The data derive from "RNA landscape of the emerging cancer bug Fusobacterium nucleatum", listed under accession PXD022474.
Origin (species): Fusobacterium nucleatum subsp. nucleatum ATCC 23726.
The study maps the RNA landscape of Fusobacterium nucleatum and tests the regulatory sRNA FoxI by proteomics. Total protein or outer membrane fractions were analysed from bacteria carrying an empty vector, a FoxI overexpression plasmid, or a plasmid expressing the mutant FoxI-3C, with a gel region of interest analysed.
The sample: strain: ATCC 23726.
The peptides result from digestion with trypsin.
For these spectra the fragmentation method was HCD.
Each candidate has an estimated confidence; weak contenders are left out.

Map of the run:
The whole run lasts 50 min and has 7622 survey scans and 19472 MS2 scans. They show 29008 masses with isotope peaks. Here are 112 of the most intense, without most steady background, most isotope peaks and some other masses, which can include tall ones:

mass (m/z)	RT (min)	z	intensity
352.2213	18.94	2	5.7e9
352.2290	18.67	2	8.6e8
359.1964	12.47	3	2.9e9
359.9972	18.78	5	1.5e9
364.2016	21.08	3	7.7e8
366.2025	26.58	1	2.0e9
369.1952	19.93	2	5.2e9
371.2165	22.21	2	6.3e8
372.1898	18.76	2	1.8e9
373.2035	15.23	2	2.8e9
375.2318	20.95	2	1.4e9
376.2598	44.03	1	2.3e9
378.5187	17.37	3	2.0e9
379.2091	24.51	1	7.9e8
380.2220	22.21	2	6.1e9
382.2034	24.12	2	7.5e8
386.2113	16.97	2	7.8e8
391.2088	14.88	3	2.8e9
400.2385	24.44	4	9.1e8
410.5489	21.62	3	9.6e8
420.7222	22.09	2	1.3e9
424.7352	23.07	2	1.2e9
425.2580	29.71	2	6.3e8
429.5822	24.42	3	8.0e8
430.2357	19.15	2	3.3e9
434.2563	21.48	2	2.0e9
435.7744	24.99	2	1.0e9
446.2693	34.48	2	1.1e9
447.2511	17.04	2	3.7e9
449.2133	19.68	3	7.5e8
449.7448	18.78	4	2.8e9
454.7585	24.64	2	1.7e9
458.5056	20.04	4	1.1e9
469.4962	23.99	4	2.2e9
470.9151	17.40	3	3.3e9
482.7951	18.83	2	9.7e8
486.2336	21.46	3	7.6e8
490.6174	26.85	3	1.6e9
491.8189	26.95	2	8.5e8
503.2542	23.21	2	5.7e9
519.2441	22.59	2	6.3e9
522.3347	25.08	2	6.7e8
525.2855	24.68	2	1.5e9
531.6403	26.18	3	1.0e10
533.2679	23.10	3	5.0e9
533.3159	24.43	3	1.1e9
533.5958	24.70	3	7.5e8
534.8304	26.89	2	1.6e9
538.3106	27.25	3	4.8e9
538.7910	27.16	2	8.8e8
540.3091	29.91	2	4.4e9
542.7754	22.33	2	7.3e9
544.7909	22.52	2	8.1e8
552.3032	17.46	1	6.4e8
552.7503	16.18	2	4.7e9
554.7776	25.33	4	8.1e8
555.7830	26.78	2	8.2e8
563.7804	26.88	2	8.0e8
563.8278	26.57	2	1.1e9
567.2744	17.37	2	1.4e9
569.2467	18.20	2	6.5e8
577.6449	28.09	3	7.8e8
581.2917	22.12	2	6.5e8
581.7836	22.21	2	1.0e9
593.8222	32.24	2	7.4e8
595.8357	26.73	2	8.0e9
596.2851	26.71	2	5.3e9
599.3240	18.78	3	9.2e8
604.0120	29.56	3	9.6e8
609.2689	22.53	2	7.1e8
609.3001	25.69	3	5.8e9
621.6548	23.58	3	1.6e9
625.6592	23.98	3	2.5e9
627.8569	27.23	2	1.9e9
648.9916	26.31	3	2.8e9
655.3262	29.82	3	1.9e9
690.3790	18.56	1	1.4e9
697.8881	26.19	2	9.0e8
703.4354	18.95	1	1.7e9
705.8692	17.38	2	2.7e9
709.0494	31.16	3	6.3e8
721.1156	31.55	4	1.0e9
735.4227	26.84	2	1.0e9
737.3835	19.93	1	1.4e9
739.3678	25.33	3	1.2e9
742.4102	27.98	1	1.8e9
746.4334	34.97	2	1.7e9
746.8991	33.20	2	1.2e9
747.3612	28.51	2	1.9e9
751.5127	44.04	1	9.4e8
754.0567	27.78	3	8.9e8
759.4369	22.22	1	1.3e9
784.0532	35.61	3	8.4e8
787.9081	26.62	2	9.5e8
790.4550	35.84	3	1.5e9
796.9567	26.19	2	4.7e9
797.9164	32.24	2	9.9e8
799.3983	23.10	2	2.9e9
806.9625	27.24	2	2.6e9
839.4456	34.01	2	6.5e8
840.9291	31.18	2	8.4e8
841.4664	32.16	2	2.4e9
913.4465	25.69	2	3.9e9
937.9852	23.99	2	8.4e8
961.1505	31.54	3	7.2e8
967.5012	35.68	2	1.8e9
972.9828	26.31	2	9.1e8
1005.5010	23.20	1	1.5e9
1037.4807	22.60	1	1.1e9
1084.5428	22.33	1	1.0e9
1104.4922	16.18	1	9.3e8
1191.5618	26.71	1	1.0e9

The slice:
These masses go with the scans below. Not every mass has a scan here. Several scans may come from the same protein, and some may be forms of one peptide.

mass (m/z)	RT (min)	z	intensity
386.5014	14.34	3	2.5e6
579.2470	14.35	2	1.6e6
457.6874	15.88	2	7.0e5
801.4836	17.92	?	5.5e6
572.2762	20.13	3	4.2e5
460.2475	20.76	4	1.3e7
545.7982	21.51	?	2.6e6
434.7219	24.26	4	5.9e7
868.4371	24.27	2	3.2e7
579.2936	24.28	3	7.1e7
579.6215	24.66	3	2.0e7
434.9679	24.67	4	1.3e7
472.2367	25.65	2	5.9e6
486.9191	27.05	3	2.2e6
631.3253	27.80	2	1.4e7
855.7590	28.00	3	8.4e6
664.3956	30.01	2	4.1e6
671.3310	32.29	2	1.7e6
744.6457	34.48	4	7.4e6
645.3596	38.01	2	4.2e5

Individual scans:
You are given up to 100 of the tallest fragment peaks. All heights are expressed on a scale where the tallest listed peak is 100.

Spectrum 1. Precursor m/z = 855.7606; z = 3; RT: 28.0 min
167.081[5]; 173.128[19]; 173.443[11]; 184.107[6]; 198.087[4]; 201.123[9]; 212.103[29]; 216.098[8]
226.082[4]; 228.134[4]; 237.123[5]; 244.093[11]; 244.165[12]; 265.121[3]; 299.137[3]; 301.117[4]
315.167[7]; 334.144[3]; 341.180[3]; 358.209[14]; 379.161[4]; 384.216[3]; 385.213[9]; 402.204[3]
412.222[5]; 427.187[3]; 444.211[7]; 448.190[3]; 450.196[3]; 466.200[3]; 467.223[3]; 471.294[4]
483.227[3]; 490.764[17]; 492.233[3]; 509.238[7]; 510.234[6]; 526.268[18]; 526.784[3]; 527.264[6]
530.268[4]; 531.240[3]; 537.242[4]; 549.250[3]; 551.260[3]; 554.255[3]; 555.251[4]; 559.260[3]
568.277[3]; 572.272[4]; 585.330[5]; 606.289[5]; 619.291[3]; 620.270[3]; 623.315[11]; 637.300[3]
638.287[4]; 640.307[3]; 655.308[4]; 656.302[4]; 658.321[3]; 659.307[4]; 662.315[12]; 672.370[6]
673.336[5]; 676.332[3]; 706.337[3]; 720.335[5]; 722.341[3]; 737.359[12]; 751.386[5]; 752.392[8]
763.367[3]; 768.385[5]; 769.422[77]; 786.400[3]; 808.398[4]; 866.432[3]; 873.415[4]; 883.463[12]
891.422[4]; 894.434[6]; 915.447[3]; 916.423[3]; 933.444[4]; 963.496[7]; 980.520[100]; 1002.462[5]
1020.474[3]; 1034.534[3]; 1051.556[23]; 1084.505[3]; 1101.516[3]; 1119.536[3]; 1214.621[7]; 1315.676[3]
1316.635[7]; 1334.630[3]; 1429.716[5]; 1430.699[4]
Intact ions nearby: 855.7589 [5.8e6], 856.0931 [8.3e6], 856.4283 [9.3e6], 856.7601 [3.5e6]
Hits: no reliable match

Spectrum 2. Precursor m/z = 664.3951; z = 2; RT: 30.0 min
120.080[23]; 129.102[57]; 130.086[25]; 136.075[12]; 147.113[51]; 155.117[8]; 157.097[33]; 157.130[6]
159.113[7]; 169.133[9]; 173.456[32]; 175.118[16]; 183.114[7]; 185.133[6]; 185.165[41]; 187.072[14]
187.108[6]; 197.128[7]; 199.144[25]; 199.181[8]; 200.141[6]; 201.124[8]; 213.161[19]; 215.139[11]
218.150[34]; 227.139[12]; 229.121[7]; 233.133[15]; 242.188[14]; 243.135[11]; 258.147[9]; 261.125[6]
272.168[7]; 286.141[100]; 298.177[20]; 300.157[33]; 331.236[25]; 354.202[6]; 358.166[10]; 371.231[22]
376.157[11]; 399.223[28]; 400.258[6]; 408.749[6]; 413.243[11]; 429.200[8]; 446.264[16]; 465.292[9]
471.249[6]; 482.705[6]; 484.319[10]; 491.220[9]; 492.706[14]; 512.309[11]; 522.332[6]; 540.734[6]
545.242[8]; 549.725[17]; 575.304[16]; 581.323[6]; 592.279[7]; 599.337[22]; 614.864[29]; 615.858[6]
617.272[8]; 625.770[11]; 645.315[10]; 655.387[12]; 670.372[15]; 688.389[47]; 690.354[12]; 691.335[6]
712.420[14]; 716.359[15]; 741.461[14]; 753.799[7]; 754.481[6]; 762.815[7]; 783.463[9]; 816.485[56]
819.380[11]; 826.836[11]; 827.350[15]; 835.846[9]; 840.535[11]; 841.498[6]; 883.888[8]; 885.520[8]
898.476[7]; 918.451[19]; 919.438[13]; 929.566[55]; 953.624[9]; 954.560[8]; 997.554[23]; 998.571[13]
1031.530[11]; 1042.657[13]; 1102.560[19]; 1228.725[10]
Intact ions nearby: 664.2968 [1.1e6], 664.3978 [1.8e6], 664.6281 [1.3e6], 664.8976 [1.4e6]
Hits:
#1 VGEILKLEDLAK [high, 99%]
Protein: Fructose-1,6-bisphosphatase (glpX, D5RCD7)
Explained peaks: {"a2": 129.102, "y1-NH3": 130.086, "y1": 147.113, "b2": 157.097, "GE internal": 187.072, "y2-H2O": 200.141, "y2-NH3": 201.124, "EI-CO internal": 215.139, "y2": 218.150, "DL internal": 229.121, "LK internal": 242.188, "EI internal": 243.135, "a3": 258.147, "b3": 286.141, "GEI internal": 300.157, "y3": 331.236, "a4": 371.231, "b4": 399.223, "y7^2": 408.749, "GEIL internal": 413.243, "EDLA internal": 429.200, "y4": 446.264, "y8^2": 465.292, "LEDL internal": 471.249, "b5": 512.309, "y5": 575.304, "y11^2": 614.864, "parent-H2O^2": 655.387, "y6-H2O": 670.372, "y6": 688.389, "y7": 816.485, "y8": 929.566, "b9": 997.554, "y9": 1042.657, "y11": 1228.725}

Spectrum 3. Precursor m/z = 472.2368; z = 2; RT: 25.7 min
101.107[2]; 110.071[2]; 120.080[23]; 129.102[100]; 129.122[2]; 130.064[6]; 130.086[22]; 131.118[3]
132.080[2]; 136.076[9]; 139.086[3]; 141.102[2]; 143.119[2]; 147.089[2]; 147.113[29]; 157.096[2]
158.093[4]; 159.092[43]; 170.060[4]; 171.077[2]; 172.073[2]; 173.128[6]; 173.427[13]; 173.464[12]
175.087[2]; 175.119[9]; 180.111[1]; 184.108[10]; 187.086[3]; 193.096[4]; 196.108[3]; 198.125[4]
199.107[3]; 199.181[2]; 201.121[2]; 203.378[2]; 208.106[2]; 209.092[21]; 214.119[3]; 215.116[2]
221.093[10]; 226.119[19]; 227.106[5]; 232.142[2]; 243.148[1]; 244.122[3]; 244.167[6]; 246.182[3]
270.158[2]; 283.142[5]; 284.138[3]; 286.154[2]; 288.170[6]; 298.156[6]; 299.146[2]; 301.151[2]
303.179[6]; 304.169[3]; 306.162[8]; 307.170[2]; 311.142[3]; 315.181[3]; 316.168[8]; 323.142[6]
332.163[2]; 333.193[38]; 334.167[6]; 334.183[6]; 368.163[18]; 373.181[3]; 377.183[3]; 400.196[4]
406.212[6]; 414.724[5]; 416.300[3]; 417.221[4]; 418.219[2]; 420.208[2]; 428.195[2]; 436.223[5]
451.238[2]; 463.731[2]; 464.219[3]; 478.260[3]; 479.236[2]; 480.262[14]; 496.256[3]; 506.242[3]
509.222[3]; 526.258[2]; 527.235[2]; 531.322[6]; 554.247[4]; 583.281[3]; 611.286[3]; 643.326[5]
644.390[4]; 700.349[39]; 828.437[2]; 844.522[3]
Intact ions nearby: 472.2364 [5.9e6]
Hits:
#1 DKGYFWK [high, 99%]
Protein: Beta-eliminating lyase (tnaA, D5RF17)
Explained peaks: {"Imm-K": 101.107, "Imm-F": 120.080, "y1-H2O": 129.102, "y1-NH3": 130.086, "Imm-Y": 136.076, "y1": 147.113, "Imm-W": 159.092, "GY-CO internal": 193.096, "GY internal": 221.093, "b2-H2O": 226.119, "b2-NH3": 227.106, "b3-H2O": 283.142, "b3": 301.151, "YF internal": 311.142, "y2-H2O": 315.181, "y2-NH3": 316.168, "y2": 333.193, "GYF internal": 368.163, "y6-NH3^2": 406.212, "y6^2": 414.724, "a4": 436.223, "parent-NH3^2": 463.731, "b4": 464.219, "y3": 480.262, "KGYF internal": 496.256, "b5": 611.286, "y4": 643.326, "y5": 700.349, "y6": 828.437}

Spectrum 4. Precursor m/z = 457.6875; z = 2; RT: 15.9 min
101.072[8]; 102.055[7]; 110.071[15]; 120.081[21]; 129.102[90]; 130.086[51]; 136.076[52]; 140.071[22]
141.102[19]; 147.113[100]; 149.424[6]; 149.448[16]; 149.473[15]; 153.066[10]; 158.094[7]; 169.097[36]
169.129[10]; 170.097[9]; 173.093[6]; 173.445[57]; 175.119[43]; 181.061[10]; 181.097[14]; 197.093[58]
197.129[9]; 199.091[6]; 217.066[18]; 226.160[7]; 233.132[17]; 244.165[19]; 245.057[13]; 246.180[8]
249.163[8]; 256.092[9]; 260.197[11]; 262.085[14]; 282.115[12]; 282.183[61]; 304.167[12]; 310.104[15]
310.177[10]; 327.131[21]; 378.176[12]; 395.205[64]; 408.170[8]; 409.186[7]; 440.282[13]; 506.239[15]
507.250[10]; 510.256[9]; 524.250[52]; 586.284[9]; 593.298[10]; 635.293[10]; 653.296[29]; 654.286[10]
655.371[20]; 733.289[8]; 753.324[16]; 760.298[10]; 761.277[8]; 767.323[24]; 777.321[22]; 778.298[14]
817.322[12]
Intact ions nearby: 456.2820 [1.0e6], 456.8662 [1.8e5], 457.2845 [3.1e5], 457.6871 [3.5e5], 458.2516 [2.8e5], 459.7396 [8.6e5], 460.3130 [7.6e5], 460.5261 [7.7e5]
Hits:
#1 M[+15.9949]NEEGYR [high, 99%]
Protein: Beta-eliminating lyase (tnaA, D5RF17)
Explained peaks: {"Imm-E": 102.055, "Imm-Y": 136.076, "y1-NH3": 158.094, "y1": 175.119, "b2-NH3": 245.057, "b2": 262.085, "b3-CH4SO": 327.131, "y3-NH3": 378.176, "y3": 395.205, "y4-H2O": 506.239, "y4": 524.250, "y5": 653.296, "y6": 767.323}

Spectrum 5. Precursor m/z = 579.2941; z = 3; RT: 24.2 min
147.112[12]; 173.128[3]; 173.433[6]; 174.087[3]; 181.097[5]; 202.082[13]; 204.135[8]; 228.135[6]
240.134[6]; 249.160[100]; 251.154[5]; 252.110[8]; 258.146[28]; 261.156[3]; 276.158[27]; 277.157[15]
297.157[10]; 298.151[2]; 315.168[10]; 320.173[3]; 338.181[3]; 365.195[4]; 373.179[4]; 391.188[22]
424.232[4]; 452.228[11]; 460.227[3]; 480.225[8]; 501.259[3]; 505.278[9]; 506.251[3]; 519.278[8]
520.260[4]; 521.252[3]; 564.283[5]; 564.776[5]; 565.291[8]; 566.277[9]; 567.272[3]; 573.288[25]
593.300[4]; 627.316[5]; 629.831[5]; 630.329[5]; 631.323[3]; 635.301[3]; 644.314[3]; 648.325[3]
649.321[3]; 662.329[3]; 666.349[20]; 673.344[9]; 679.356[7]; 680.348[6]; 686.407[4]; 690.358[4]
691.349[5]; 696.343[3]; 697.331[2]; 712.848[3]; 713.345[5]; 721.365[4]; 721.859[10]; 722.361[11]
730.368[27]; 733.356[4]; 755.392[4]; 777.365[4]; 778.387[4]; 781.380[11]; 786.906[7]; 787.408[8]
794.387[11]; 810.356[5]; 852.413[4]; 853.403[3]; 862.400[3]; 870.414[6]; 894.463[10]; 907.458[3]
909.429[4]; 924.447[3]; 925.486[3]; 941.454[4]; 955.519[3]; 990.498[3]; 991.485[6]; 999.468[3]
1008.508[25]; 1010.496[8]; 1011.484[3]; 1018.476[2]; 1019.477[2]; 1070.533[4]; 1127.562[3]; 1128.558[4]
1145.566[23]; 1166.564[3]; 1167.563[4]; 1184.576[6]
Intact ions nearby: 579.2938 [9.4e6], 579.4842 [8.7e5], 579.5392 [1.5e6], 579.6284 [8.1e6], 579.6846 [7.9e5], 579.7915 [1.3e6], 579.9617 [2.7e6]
Hits:
#1 YINSIHNLDFKDEK [high, 99%]
Protein: Fructose-1,6-bisphosphatase (glpX, D5RCD7)
Explained peaks: {"y1": 147.112, "NS-CO internal": 174.087, "NS internal": 202.082, "IN internal": 228.135, "a2": 249.160, "IH internal": 251.154, "HN internal": 252.110, "y2-H2O": 258.146, "y2": 276.158, "b2": 277.157, "INS-H2O internal": 297.157, "INS internal": 315.168, "IHN internal": 365.195, "y3-H2O": 373.179, "y3": 391.188, "NSIH internal": 452.228, "b4-H2O": 460.227, "HNLD internal": 480.225, "y4": 519.278, "y9-H2O^2": 564.283, "y9-NH3^2": 564.776, "y9^2": 573.288, "y10^2": 629.831, "y10^2 iso1": 630.329, "y5-NH3": 649.321, "y5": 666.349, "b11^2": 673.344, "y12-H2O^2": 721.365, "b12-H2O^2": 721.859, "b12-NH3^2": 722.361, "y12^2": 730.368, "y13-NH3^2": 778.387, "y6": 781.380, "y13^2": 786.906, "y13^2 iso1": 787.408, "y7": 894.463, "b8": 955.519, "y8-H2O": 990.498, "y8-NH3": 991.485, "y8": 1008.508, "b9": 1070.533, "y9-H2O": 1127.562, "y9-H2O iso1": 1128.558, "y9": 1145.566}

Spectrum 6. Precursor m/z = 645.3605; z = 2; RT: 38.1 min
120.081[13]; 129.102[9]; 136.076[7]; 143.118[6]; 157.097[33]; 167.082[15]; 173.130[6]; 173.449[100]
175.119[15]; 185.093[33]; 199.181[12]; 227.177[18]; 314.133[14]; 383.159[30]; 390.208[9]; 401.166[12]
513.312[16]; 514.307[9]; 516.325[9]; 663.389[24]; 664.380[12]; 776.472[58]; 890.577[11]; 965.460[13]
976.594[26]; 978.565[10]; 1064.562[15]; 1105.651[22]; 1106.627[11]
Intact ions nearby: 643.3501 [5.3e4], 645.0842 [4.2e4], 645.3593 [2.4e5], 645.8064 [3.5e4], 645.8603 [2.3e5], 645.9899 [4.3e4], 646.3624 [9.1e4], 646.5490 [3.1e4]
Hits:
#1 [+42.0106]-AAESILFEIVR [fairly high, 85%]
Protein: Beta-eliminating lyase (tnaA, D5RF17)
Explained peaks: {"Imm-F": 120.081, "a2": 157.097, "b2-H2O": 167.082, "y1": 175.119, "b2": 185.093, "IL-CO internal": 199.181, "IL internal": 227.177, "b3": 314.133, "b4-H2O": 383.159, "b4": 401.166, "y5": 663.389, "y6": 776.472, "y8": 976.594}

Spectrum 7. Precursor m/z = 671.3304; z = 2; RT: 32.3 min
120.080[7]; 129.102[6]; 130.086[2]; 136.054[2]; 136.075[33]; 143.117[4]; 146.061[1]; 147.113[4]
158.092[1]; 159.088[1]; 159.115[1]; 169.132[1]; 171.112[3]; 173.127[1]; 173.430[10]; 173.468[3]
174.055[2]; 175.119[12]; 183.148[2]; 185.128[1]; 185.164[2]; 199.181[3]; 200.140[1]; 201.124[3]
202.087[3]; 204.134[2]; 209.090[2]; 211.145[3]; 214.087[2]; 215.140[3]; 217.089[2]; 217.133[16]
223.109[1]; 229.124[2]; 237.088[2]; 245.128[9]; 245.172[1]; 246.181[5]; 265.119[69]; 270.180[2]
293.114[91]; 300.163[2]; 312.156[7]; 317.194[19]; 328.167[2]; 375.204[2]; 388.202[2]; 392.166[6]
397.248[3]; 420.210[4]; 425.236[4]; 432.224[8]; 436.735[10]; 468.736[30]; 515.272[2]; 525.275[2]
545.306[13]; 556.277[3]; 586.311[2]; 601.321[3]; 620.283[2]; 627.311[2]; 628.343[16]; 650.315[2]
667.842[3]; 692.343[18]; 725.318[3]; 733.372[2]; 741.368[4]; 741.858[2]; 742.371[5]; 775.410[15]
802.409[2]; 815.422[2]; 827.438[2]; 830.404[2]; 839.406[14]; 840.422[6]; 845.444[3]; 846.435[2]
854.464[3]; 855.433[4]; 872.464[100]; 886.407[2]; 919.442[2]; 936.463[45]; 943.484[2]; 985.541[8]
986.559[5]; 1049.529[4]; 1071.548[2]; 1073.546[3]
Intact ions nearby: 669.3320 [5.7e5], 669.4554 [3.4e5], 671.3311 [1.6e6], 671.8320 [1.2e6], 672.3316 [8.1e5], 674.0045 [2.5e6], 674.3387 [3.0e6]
Hits:
#1 YEIPFM[+15.9949]LDAAR [high, 99%]
Protein: Beta-eliminating lyase (tnaA, D5RF17)
Explained peaks: {"Imm-F": 120.080, "Imm-Y": 136.075, "y1-NH3": 158.092, "y1": 175.119, "IP-CO internal": 183.148, "IP internal": 211.145, "PF-CO internal": 217.133, "PF internal": 245.128, "a2": 265.119, "b2": 293.114, "y3-NH3": 300.163, "y3": 317.194, "PFM[+15.9949] internal": 392.166, "y7^2": 420.210, "y4": 432.224, "y8-CH4SO^2": 436.735, "y8^2": 468.736, "y9^2": 525.275, "y5": 545.306, "y6-CH4SO": 628.343, "b5": 650.315, "y6": 692.343, "y7-CH4SO": 775.410, "y7": 839.406, "y8-CH4SO": 872.464, "y8-NH3": 919.442, "y8": 936.463}

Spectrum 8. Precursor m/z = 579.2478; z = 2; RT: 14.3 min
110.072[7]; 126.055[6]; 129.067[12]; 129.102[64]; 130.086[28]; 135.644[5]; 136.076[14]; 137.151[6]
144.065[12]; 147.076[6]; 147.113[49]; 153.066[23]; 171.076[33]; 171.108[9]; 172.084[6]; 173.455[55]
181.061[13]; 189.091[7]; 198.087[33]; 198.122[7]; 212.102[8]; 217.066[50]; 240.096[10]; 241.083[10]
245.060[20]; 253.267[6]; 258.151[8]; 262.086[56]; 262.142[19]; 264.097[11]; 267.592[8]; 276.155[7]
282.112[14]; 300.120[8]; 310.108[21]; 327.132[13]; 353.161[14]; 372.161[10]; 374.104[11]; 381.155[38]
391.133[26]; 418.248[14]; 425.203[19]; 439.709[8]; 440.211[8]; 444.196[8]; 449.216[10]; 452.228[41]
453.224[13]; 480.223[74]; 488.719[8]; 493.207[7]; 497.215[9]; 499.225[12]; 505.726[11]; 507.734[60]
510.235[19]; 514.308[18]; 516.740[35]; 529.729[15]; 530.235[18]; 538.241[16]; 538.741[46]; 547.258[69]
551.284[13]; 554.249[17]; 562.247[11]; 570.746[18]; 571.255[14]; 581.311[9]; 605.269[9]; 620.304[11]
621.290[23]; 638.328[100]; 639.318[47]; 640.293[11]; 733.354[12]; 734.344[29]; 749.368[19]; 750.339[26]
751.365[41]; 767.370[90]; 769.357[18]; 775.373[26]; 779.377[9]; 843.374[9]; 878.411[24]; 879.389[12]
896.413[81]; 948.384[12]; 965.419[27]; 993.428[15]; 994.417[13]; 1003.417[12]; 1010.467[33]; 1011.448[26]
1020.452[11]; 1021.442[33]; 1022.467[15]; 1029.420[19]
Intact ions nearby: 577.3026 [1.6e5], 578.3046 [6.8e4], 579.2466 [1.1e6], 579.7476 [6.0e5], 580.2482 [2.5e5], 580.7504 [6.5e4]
Compared with scan 4, this peptide measures about 243.12 Da heavier. Recurring here: that scan's b2. Moved by the same mass: scan 4's y1 to 418.248 (y3 here), y3 to 638.328 (y5 here), y4 to 767.370 (y6 here), y5 to 896.413 (y7 here).
Hits:
#1 M[+15.9949]NEEGYRDK [high, 99%]
Protein: Beta-eliminating lyase (tnaA, D5RF17)
Explained peaks: {"y1-H2O": 129.102, "y1-NH3": 130.086, "Imm-Y": 136.076, "y1": 147.113, "b2-CH4SO": 198.087, "b2-NH3": 245.060, "b2": 262.086, "y2": 262.142, "b3-CH4SO": 327.132, "b3-NH3": 374.104, "b3": 391.133, "y3": 418.248, "y7-H2O^2": 439.709, "y7-H2O^2 iso1": 440.211, "y8-NH3^2": 497.215, "y8^2": 505.726, "parent-NH3^2": 570.746, "y4": 581.311, "y5-H2O": 620.304, "y5-NH3": 621.290, "y5": 638.328, "y6-H2O": 749.368, "y6-NH3": 750.339, "y6": 767.370, "y7-H2O": 878.411, "y7-NH3": 879.389, "y7": 896.413, "y8-NH3": 993.428, "y8": 1010.467}

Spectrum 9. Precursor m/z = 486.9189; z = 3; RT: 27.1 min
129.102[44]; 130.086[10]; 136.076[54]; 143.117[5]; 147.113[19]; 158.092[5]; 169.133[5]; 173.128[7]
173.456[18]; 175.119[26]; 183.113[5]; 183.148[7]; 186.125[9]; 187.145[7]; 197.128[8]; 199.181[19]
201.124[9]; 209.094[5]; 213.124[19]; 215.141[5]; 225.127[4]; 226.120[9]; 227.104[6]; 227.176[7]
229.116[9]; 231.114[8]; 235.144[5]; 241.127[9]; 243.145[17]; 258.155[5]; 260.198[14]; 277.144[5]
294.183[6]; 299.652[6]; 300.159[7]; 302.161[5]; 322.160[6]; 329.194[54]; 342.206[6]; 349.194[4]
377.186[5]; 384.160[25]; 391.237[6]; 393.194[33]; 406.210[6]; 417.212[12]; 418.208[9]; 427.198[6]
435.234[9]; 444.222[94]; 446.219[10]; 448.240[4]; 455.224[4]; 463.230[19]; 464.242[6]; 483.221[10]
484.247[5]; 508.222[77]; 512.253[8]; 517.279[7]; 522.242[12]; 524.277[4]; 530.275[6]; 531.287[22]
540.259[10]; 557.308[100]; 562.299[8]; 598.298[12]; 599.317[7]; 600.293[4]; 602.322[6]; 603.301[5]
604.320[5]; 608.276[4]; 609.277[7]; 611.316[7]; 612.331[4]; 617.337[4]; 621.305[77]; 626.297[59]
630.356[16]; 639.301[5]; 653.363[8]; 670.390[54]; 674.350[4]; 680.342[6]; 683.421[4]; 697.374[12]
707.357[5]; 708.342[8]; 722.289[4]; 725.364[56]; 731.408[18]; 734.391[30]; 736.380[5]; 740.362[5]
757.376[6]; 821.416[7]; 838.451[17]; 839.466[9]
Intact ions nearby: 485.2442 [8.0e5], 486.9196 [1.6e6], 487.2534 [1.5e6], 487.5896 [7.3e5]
Hits:
#1 NKGYYVLLDAM[+15.9949]R [high, 99%]
Protein: Beta-eliminating lyase (tnaA, D5RF17)
Explained peaks: {"Imm-Y": 136.076, "y1-NH3": 158.092, "y1": 175.119, "b2-NH3": 226.120, "b2": 243.145, "LDA internal": 300.159, "y2": 322.160, "y3-CH4SO": 329.194, "LLD internal": 342.206, "GYY internal": 384.160, "y3": 393.194, "y10^3": 406.210, "a4": 435.234, "y4-CH4SO": 444.222, "b4": 463.230, "y4": 508.222, "KGYY internal": 512.253, "y5-CH4SO": 557.308, "a5": 598.298, "y10-NH3^2": 600.293, "y5-H2O": 603.301, "y5": 621.305, "b5": 626.297, "y6-CH4SO": 670.390, "a6": 697.374, "b6-H2O": 707.357, "b6-NH3": 708.342, "b6": 725.364, "y6": 734.391, "b7": 838.451}

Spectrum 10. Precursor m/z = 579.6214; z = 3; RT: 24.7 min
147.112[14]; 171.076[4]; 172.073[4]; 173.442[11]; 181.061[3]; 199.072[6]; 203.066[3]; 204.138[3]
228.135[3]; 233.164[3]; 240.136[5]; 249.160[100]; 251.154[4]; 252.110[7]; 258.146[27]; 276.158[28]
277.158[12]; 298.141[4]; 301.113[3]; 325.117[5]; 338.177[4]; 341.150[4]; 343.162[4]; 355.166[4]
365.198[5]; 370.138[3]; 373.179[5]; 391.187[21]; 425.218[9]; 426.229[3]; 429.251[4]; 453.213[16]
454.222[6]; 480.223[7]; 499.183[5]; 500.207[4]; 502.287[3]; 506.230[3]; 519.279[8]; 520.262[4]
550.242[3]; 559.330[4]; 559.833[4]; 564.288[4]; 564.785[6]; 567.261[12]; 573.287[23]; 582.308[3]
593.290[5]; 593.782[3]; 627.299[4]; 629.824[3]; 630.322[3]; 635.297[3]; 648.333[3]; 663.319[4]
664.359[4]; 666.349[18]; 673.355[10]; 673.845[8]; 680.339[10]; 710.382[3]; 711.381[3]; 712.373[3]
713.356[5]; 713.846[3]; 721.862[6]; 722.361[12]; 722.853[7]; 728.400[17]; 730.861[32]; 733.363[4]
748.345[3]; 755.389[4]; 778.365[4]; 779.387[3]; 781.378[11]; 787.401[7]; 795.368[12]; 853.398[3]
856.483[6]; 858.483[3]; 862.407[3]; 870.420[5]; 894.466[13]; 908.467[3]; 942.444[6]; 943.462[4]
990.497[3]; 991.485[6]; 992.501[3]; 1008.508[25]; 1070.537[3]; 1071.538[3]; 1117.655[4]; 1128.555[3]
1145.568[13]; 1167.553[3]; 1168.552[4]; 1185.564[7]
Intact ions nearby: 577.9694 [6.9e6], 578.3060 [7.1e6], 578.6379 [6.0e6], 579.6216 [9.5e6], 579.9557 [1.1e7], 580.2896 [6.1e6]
Compared with scan 5, this peptide measures about 0.98 Da heavier. The peaks in common include scan 5's y4, y5, y6, y7, y8, y9, y9^2 and y10^2. Shifted by that mass, divided by the ion's charge: scan 5's b11^2 to 673.845, y12^2 to 730.861, y13^2 to 787.401.
Hits:
#1 YIN[+0.9840]SIHNLDFKDEK [fairly high, 95%]
Protein: Fructose-1,6-bisphosphatase (glpX, D5RCD7)
Explained peaks: {"y1": 147.112, "N[+0.9840]S internal": 203.066, "NL internal": 228.135, "a2": 249.160, "IH internal": 251.154, "HN internal": 252.110, "y2-H2O": 258.146, "y2": 276.158, "b2": 277.158, "NLD internal": 343.162, "IHN internal": 365.198, "y3-H2O": 373.179, "y3": 391.187, "N[+0.9840]SIH internal": 453.213, "HNLD internal": 480.223, "DFKD internal": 506.230, "y4": 519.279, "y9-H2O^2": 564.288, "y9-H2O^2 iso1": 564.785, "y9^2": 573.287, "y10^2": 629.824, "y10^2 iso1": 630.322, "y5-H2O": 648.333, "y5": 666.349, "y11^2": 673.355, "b11^2": 673.845, "y12-H2O^2": 721.862, "b12-H2O^2": 722.361, "b12-NH3^2": 722.853, "y12^2": 730.861, "y6": 781.378, "y13^2": 787.401, "y7": 894.466, "y8-H2O": 990.497, "y8-NH3": 991.485, "y8": 1008.508, "y9-NH3": 1128.555, "y9": 1145.568}

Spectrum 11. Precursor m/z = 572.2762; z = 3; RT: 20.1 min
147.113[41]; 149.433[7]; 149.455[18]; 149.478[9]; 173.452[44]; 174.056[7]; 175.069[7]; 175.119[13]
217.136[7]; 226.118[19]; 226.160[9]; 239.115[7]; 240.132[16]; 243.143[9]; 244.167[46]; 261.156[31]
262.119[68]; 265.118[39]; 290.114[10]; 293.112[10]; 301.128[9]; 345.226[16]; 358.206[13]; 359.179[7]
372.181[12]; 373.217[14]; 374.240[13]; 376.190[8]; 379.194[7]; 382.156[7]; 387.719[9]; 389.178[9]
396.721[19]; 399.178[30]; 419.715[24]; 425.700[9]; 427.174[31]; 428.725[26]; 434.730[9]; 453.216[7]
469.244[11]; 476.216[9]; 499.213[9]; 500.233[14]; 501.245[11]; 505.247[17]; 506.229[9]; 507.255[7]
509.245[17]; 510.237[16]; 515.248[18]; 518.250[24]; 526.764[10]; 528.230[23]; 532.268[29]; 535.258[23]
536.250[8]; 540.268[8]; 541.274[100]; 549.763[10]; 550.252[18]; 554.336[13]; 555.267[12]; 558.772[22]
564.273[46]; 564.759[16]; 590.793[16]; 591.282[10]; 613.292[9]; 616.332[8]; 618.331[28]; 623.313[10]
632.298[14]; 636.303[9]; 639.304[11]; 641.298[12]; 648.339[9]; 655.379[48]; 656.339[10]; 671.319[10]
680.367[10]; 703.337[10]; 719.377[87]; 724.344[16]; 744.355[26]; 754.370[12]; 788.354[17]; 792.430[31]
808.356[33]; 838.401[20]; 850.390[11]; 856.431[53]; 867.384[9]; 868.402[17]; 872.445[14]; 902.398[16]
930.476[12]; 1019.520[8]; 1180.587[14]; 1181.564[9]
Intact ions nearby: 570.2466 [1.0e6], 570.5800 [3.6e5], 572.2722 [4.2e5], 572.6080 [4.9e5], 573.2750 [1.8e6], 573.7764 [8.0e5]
Hits:
#1 YEKNPFKGDM[+15.9949]DINK [medium, 80%]
Protein: Beta-eliminating lyase (tnaA, D5RF17), if the peptide is right
Explained peaks: {"y1": 147.113, "y2": 261.156, "a2": 265.118, "b2": 293.112, "y3": 374.240, "a4": 507.255, "b4": 535.258, "b9^2": 540.268, "y10^2": 590.793, "b5": 632.298, "y5": 636.303, "y11-NH3^2": 639.304, "y12-NH3^2": 703.337, "y7-CH4SO": 744.355, "y7": 808.356, "y8-CH4SO": 872.445, "y9-CH4SO": 1019.520, "y10": 1180.587}

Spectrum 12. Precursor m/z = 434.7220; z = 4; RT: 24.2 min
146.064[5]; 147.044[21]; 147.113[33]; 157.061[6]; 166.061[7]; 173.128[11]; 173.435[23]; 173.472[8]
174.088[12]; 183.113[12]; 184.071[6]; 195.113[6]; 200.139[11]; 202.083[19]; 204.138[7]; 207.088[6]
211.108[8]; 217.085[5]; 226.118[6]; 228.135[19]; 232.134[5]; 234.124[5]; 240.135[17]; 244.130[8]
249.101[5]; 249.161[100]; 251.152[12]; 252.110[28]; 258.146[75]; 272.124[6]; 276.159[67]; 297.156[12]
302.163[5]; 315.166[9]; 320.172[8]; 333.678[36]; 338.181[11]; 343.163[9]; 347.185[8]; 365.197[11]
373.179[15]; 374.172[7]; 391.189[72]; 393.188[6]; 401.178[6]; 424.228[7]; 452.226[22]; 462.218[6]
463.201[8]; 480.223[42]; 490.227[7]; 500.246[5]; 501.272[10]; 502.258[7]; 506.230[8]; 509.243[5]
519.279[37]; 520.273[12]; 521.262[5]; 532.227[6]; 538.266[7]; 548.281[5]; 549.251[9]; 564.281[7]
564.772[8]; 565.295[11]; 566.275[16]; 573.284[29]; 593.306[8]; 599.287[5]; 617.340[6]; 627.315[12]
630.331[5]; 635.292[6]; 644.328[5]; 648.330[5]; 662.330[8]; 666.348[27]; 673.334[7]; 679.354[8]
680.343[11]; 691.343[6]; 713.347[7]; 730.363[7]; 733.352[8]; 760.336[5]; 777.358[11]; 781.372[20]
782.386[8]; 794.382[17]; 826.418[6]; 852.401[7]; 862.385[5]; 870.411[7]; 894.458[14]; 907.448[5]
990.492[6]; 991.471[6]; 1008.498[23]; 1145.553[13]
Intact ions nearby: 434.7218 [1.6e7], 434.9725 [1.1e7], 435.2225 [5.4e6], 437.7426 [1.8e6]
Same neutral mass as scan 5, at another charge and at about the same time. Shared peaks include that scan's y4, y5, y6, y7, y8, y9, y9^2 and y12^2.
Hits:
#1 YINSIHNLDFKDEK [high, 99%]
Protein: Fructose-1,6-bisphosphatase (glpX, D5RCD7)
Explained peaks: {"y1": 147.113, "NS-CO internal": 174.088, "NS-H2O internal": 184.071, "IN-CO internal": 200.139, "NS internal": 202.083, "IN internal": 228.135, "KD internal": 244.130, "a2": 249.161, "IH internal": 251.152, "HN internal": 252.110, "y2-H2O": 258.146, "y2": 276.159, "INS-H2O internal": 297.156, "INS internal": 315.166, "SIH-H2O internal": 320.172, "y5^2": 333.678, "SIH internal": 338.181, "NLD internal": 343.163, "IHN internal": 365.197, "b3-NH3": 374.172, "y3": 391.189, "NSIH internal": 452.226, "HNLD internal": 480.223, "NLDF internal": 490.227, "y4-H2O": 501.272, "y4-NH3": 502.258, "y4": 519.279, "y9-H2O^2": 564.281, "y9-NH3^2": 564.772, "y9^2": 573.284, "y5-H2O": 648.330, "y5": 666.348, "y11^2": 673.334, "y12^2": 730.363, "y6": 781.372, "y7": 894.458, "y8-H2O": 990.492, "y8-NH3": 991.471, "y8": 1008.498, "y9": 1145.553}

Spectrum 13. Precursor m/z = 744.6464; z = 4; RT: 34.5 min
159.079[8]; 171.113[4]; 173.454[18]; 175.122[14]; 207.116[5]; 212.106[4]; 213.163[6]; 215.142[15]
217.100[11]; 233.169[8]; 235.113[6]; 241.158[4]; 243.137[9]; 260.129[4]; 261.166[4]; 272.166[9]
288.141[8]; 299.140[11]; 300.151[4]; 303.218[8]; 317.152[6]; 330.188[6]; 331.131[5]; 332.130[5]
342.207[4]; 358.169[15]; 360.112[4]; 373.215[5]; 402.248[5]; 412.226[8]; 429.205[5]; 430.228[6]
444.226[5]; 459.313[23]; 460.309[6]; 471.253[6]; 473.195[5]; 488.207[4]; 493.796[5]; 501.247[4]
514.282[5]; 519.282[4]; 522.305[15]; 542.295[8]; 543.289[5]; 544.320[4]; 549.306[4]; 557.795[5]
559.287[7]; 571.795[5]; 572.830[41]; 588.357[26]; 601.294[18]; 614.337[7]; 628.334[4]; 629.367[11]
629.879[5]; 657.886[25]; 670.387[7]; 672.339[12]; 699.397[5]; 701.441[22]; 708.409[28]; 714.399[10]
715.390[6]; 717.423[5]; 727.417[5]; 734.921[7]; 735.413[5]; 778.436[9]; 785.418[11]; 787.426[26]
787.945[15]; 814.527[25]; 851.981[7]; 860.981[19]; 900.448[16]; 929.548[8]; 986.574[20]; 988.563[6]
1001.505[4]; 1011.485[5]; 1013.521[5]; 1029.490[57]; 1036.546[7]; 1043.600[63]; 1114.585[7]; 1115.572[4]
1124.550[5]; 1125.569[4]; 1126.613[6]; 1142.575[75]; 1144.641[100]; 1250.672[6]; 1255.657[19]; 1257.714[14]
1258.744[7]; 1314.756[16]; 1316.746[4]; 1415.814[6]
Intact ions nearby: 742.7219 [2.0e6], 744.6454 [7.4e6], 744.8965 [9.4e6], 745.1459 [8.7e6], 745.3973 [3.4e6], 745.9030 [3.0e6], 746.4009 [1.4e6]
Hits:
#1 LEDLAKDDEIIFSATGITGGDLLEGVKR [high, 99%]
Protein: Fructose-1,6-bisphosphatase (glpX, D5RCD7)
Explained peaks: {"SA internal": 159.079, "GI internal": 171.113, "y1": 175.122, "FS-CO internal": 207.116, "a2": 215.142, "FS-H2O internal": 217.100, "FS internal": 235.113, "b2": 243.137, "SAT internal": 260.129, "TGI internal": 272.166, "y2": 303.218, "SATG internal": 317.152, "TGGD internal": 331.131, "DLL internal": 342.207, "b3": 358.169, "DDE internal": 360.112, "TGIT internal": 373.215, "EDLA internal": 429.205, "y4": 459.313, "b4": 471.253, "DDEI internal": 473.195, "KDDE internal": 488.207, "y9^2": 493.796, "y10^2": 522.305, "b5": 542.295, "b10^2": 571.795, "y11^2": 572.830, "y5": 588.357, "b11^2": 628.334, "y12^2": 629.367, "y13^2": 657.886, "b6": 670.387, "y14-H2O^2": 699.397, "y6": 701.441, "y14^2": 708.409, "y15-H2O^2": 734.921, "y15-NH3^2": 735.413, "y16-H2O^2": 778.436, "b7": 785.418, "y7": 814.527, "y17-H2O^2": 851.981, "y17^2": 860.981, "b8": 900.448, "y8": 929.548, "y9": 986.574, "b9-H2O": 1011.485, "b9": 1029.490, "y10": 1043.600, "a10": 1114.585, "b10-H2O": 1124.550, "b10": 1142.575, "y11": 1144.641, "b11": 1255.657, "y12": 1257.714, "y13": 1314.756, "y14": 1415.814}

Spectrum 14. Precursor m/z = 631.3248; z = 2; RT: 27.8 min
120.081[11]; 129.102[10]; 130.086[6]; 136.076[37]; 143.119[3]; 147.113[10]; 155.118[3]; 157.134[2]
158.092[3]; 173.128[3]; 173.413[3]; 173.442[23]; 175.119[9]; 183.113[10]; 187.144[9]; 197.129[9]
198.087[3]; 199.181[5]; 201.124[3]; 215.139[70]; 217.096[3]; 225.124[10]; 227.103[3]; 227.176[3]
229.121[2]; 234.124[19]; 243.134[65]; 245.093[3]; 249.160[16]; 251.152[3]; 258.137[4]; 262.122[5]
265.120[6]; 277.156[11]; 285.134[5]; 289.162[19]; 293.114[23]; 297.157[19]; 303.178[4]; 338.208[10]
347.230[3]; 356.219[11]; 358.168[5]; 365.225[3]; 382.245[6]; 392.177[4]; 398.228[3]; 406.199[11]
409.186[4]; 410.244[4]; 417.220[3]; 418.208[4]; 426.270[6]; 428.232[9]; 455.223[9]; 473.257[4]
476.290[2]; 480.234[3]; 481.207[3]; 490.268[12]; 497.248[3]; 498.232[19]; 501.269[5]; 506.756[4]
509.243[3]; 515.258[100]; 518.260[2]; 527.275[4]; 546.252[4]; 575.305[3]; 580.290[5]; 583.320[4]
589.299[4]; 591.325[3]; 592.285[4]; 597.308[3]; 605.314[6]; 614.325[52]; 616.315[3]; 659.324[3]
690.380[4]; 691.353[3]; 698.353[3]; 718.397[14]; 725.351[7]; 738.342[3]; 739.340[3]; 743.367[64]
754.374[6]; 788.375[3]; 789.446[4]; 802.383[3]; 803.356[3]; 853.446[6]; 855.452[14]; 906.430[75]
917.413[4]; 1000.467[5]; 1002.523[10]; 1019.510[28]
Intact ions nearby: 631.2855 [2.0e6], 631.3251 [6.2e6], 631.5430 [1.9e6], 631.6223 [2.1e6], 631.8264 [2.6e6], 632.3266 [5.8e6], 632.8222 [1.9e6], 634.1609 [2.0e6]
Hits:
#1 ELLYEVPEGGR [high, 99%]
Protein: Beta-eliminating lyase (tnaA, D5RF17)
Explained peaks: {"Imm-Y": 136.076, "y1-NH3": 158.092, "y1": 175.119, "VP internal": 197.129, "LL-CO internal": 199.181, "a2": 215.139, "b2-H2O": 225.124, "PE internal": 227.103, "LL internal": 227.176, "b2": 243.134, "LY-CO internal": 249.160, "y5^2": 258.137, "YE-CO internal": 265.120, "LY internal": 277.156, "y3": 289.162, "YE internal": 293.114, "b3-H2O": 338.208, "b3": 356.219, "LYE internal": 406.199, "y4": 418.208, "y5-H2O": 497.248, "y5-NH3": 498.232, "b4-H2O": 501.269, "y5": 515.258, "y6-NH3": 597.308, "y6": 614.325, "y7-H2O": 725.351, "y7": 743.367, "y8": 906.430, "y9": 1019.510}

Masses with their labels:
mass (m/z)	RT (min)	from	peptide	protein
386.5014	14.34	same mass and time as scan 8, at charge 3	M[+15.9949]NEEGYRDK	tnaA
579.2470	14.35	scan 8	M[+15.9949]NEEGYRDK	tnaA
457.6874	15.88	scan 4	M[+15.9949]NEEGYR	tnaA
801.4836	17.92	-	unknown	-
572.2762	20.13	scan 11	YEKNPFKGDM[+15.9949]DINK (uncertain)	tnaA, if the peptide is right
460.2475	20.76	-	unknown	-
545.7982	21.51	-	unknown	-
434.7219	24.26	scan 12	YINSIHNLDFKDEK	glpX
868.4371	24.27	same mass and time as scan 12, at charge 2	YINSIHNLDFKDEK	glpX
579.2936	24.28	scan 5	YINSIHNLDFKDEK	glpX
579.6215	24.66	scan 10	YIN[+0.9840]SIHNLDFKDEK	glpX
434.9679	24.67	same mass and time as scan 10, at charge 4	YIN[+0.9840]SIHNLDFKDEK	glpX
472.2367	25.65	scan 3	DKGYFWK	tnaA
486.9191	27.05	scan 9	NKGYYVLLDAM[+15.9949]R	tnaA
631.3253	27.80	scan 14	ELLYEVPEGGR	tnaA
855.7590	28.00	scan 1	unknown	-
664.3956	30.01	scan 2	VGEILKLEDLAK	glpX
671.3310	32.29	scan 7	YEIPFM[+15.9949]LDAAR	tnaA
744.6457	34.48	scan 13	LEDLAKDDEIIFSATGITGGDLLEGVKR	glpX
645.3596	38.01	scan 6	[+42.0106]-AAESILFEIVR	tnaA

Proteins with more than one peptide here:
- Scans 2, 5, 10, 12 and 13: 3 peptides of Fructose-1,6-bisphosphatase (glpX, D5RCD7). These scans cover residues 273-306 and 327-340 of its 346 residues.
- Scans 3, 4, 6, 7, 8, 9 and 14: 7 peptides of Beta-eliminating lyase (tnaA, D5RF17). These scans cover residues 79-90, 150-160, 201-211, 270-280, 290-298 and 334-340 of its 545 residues. Scan 11 may belong here too.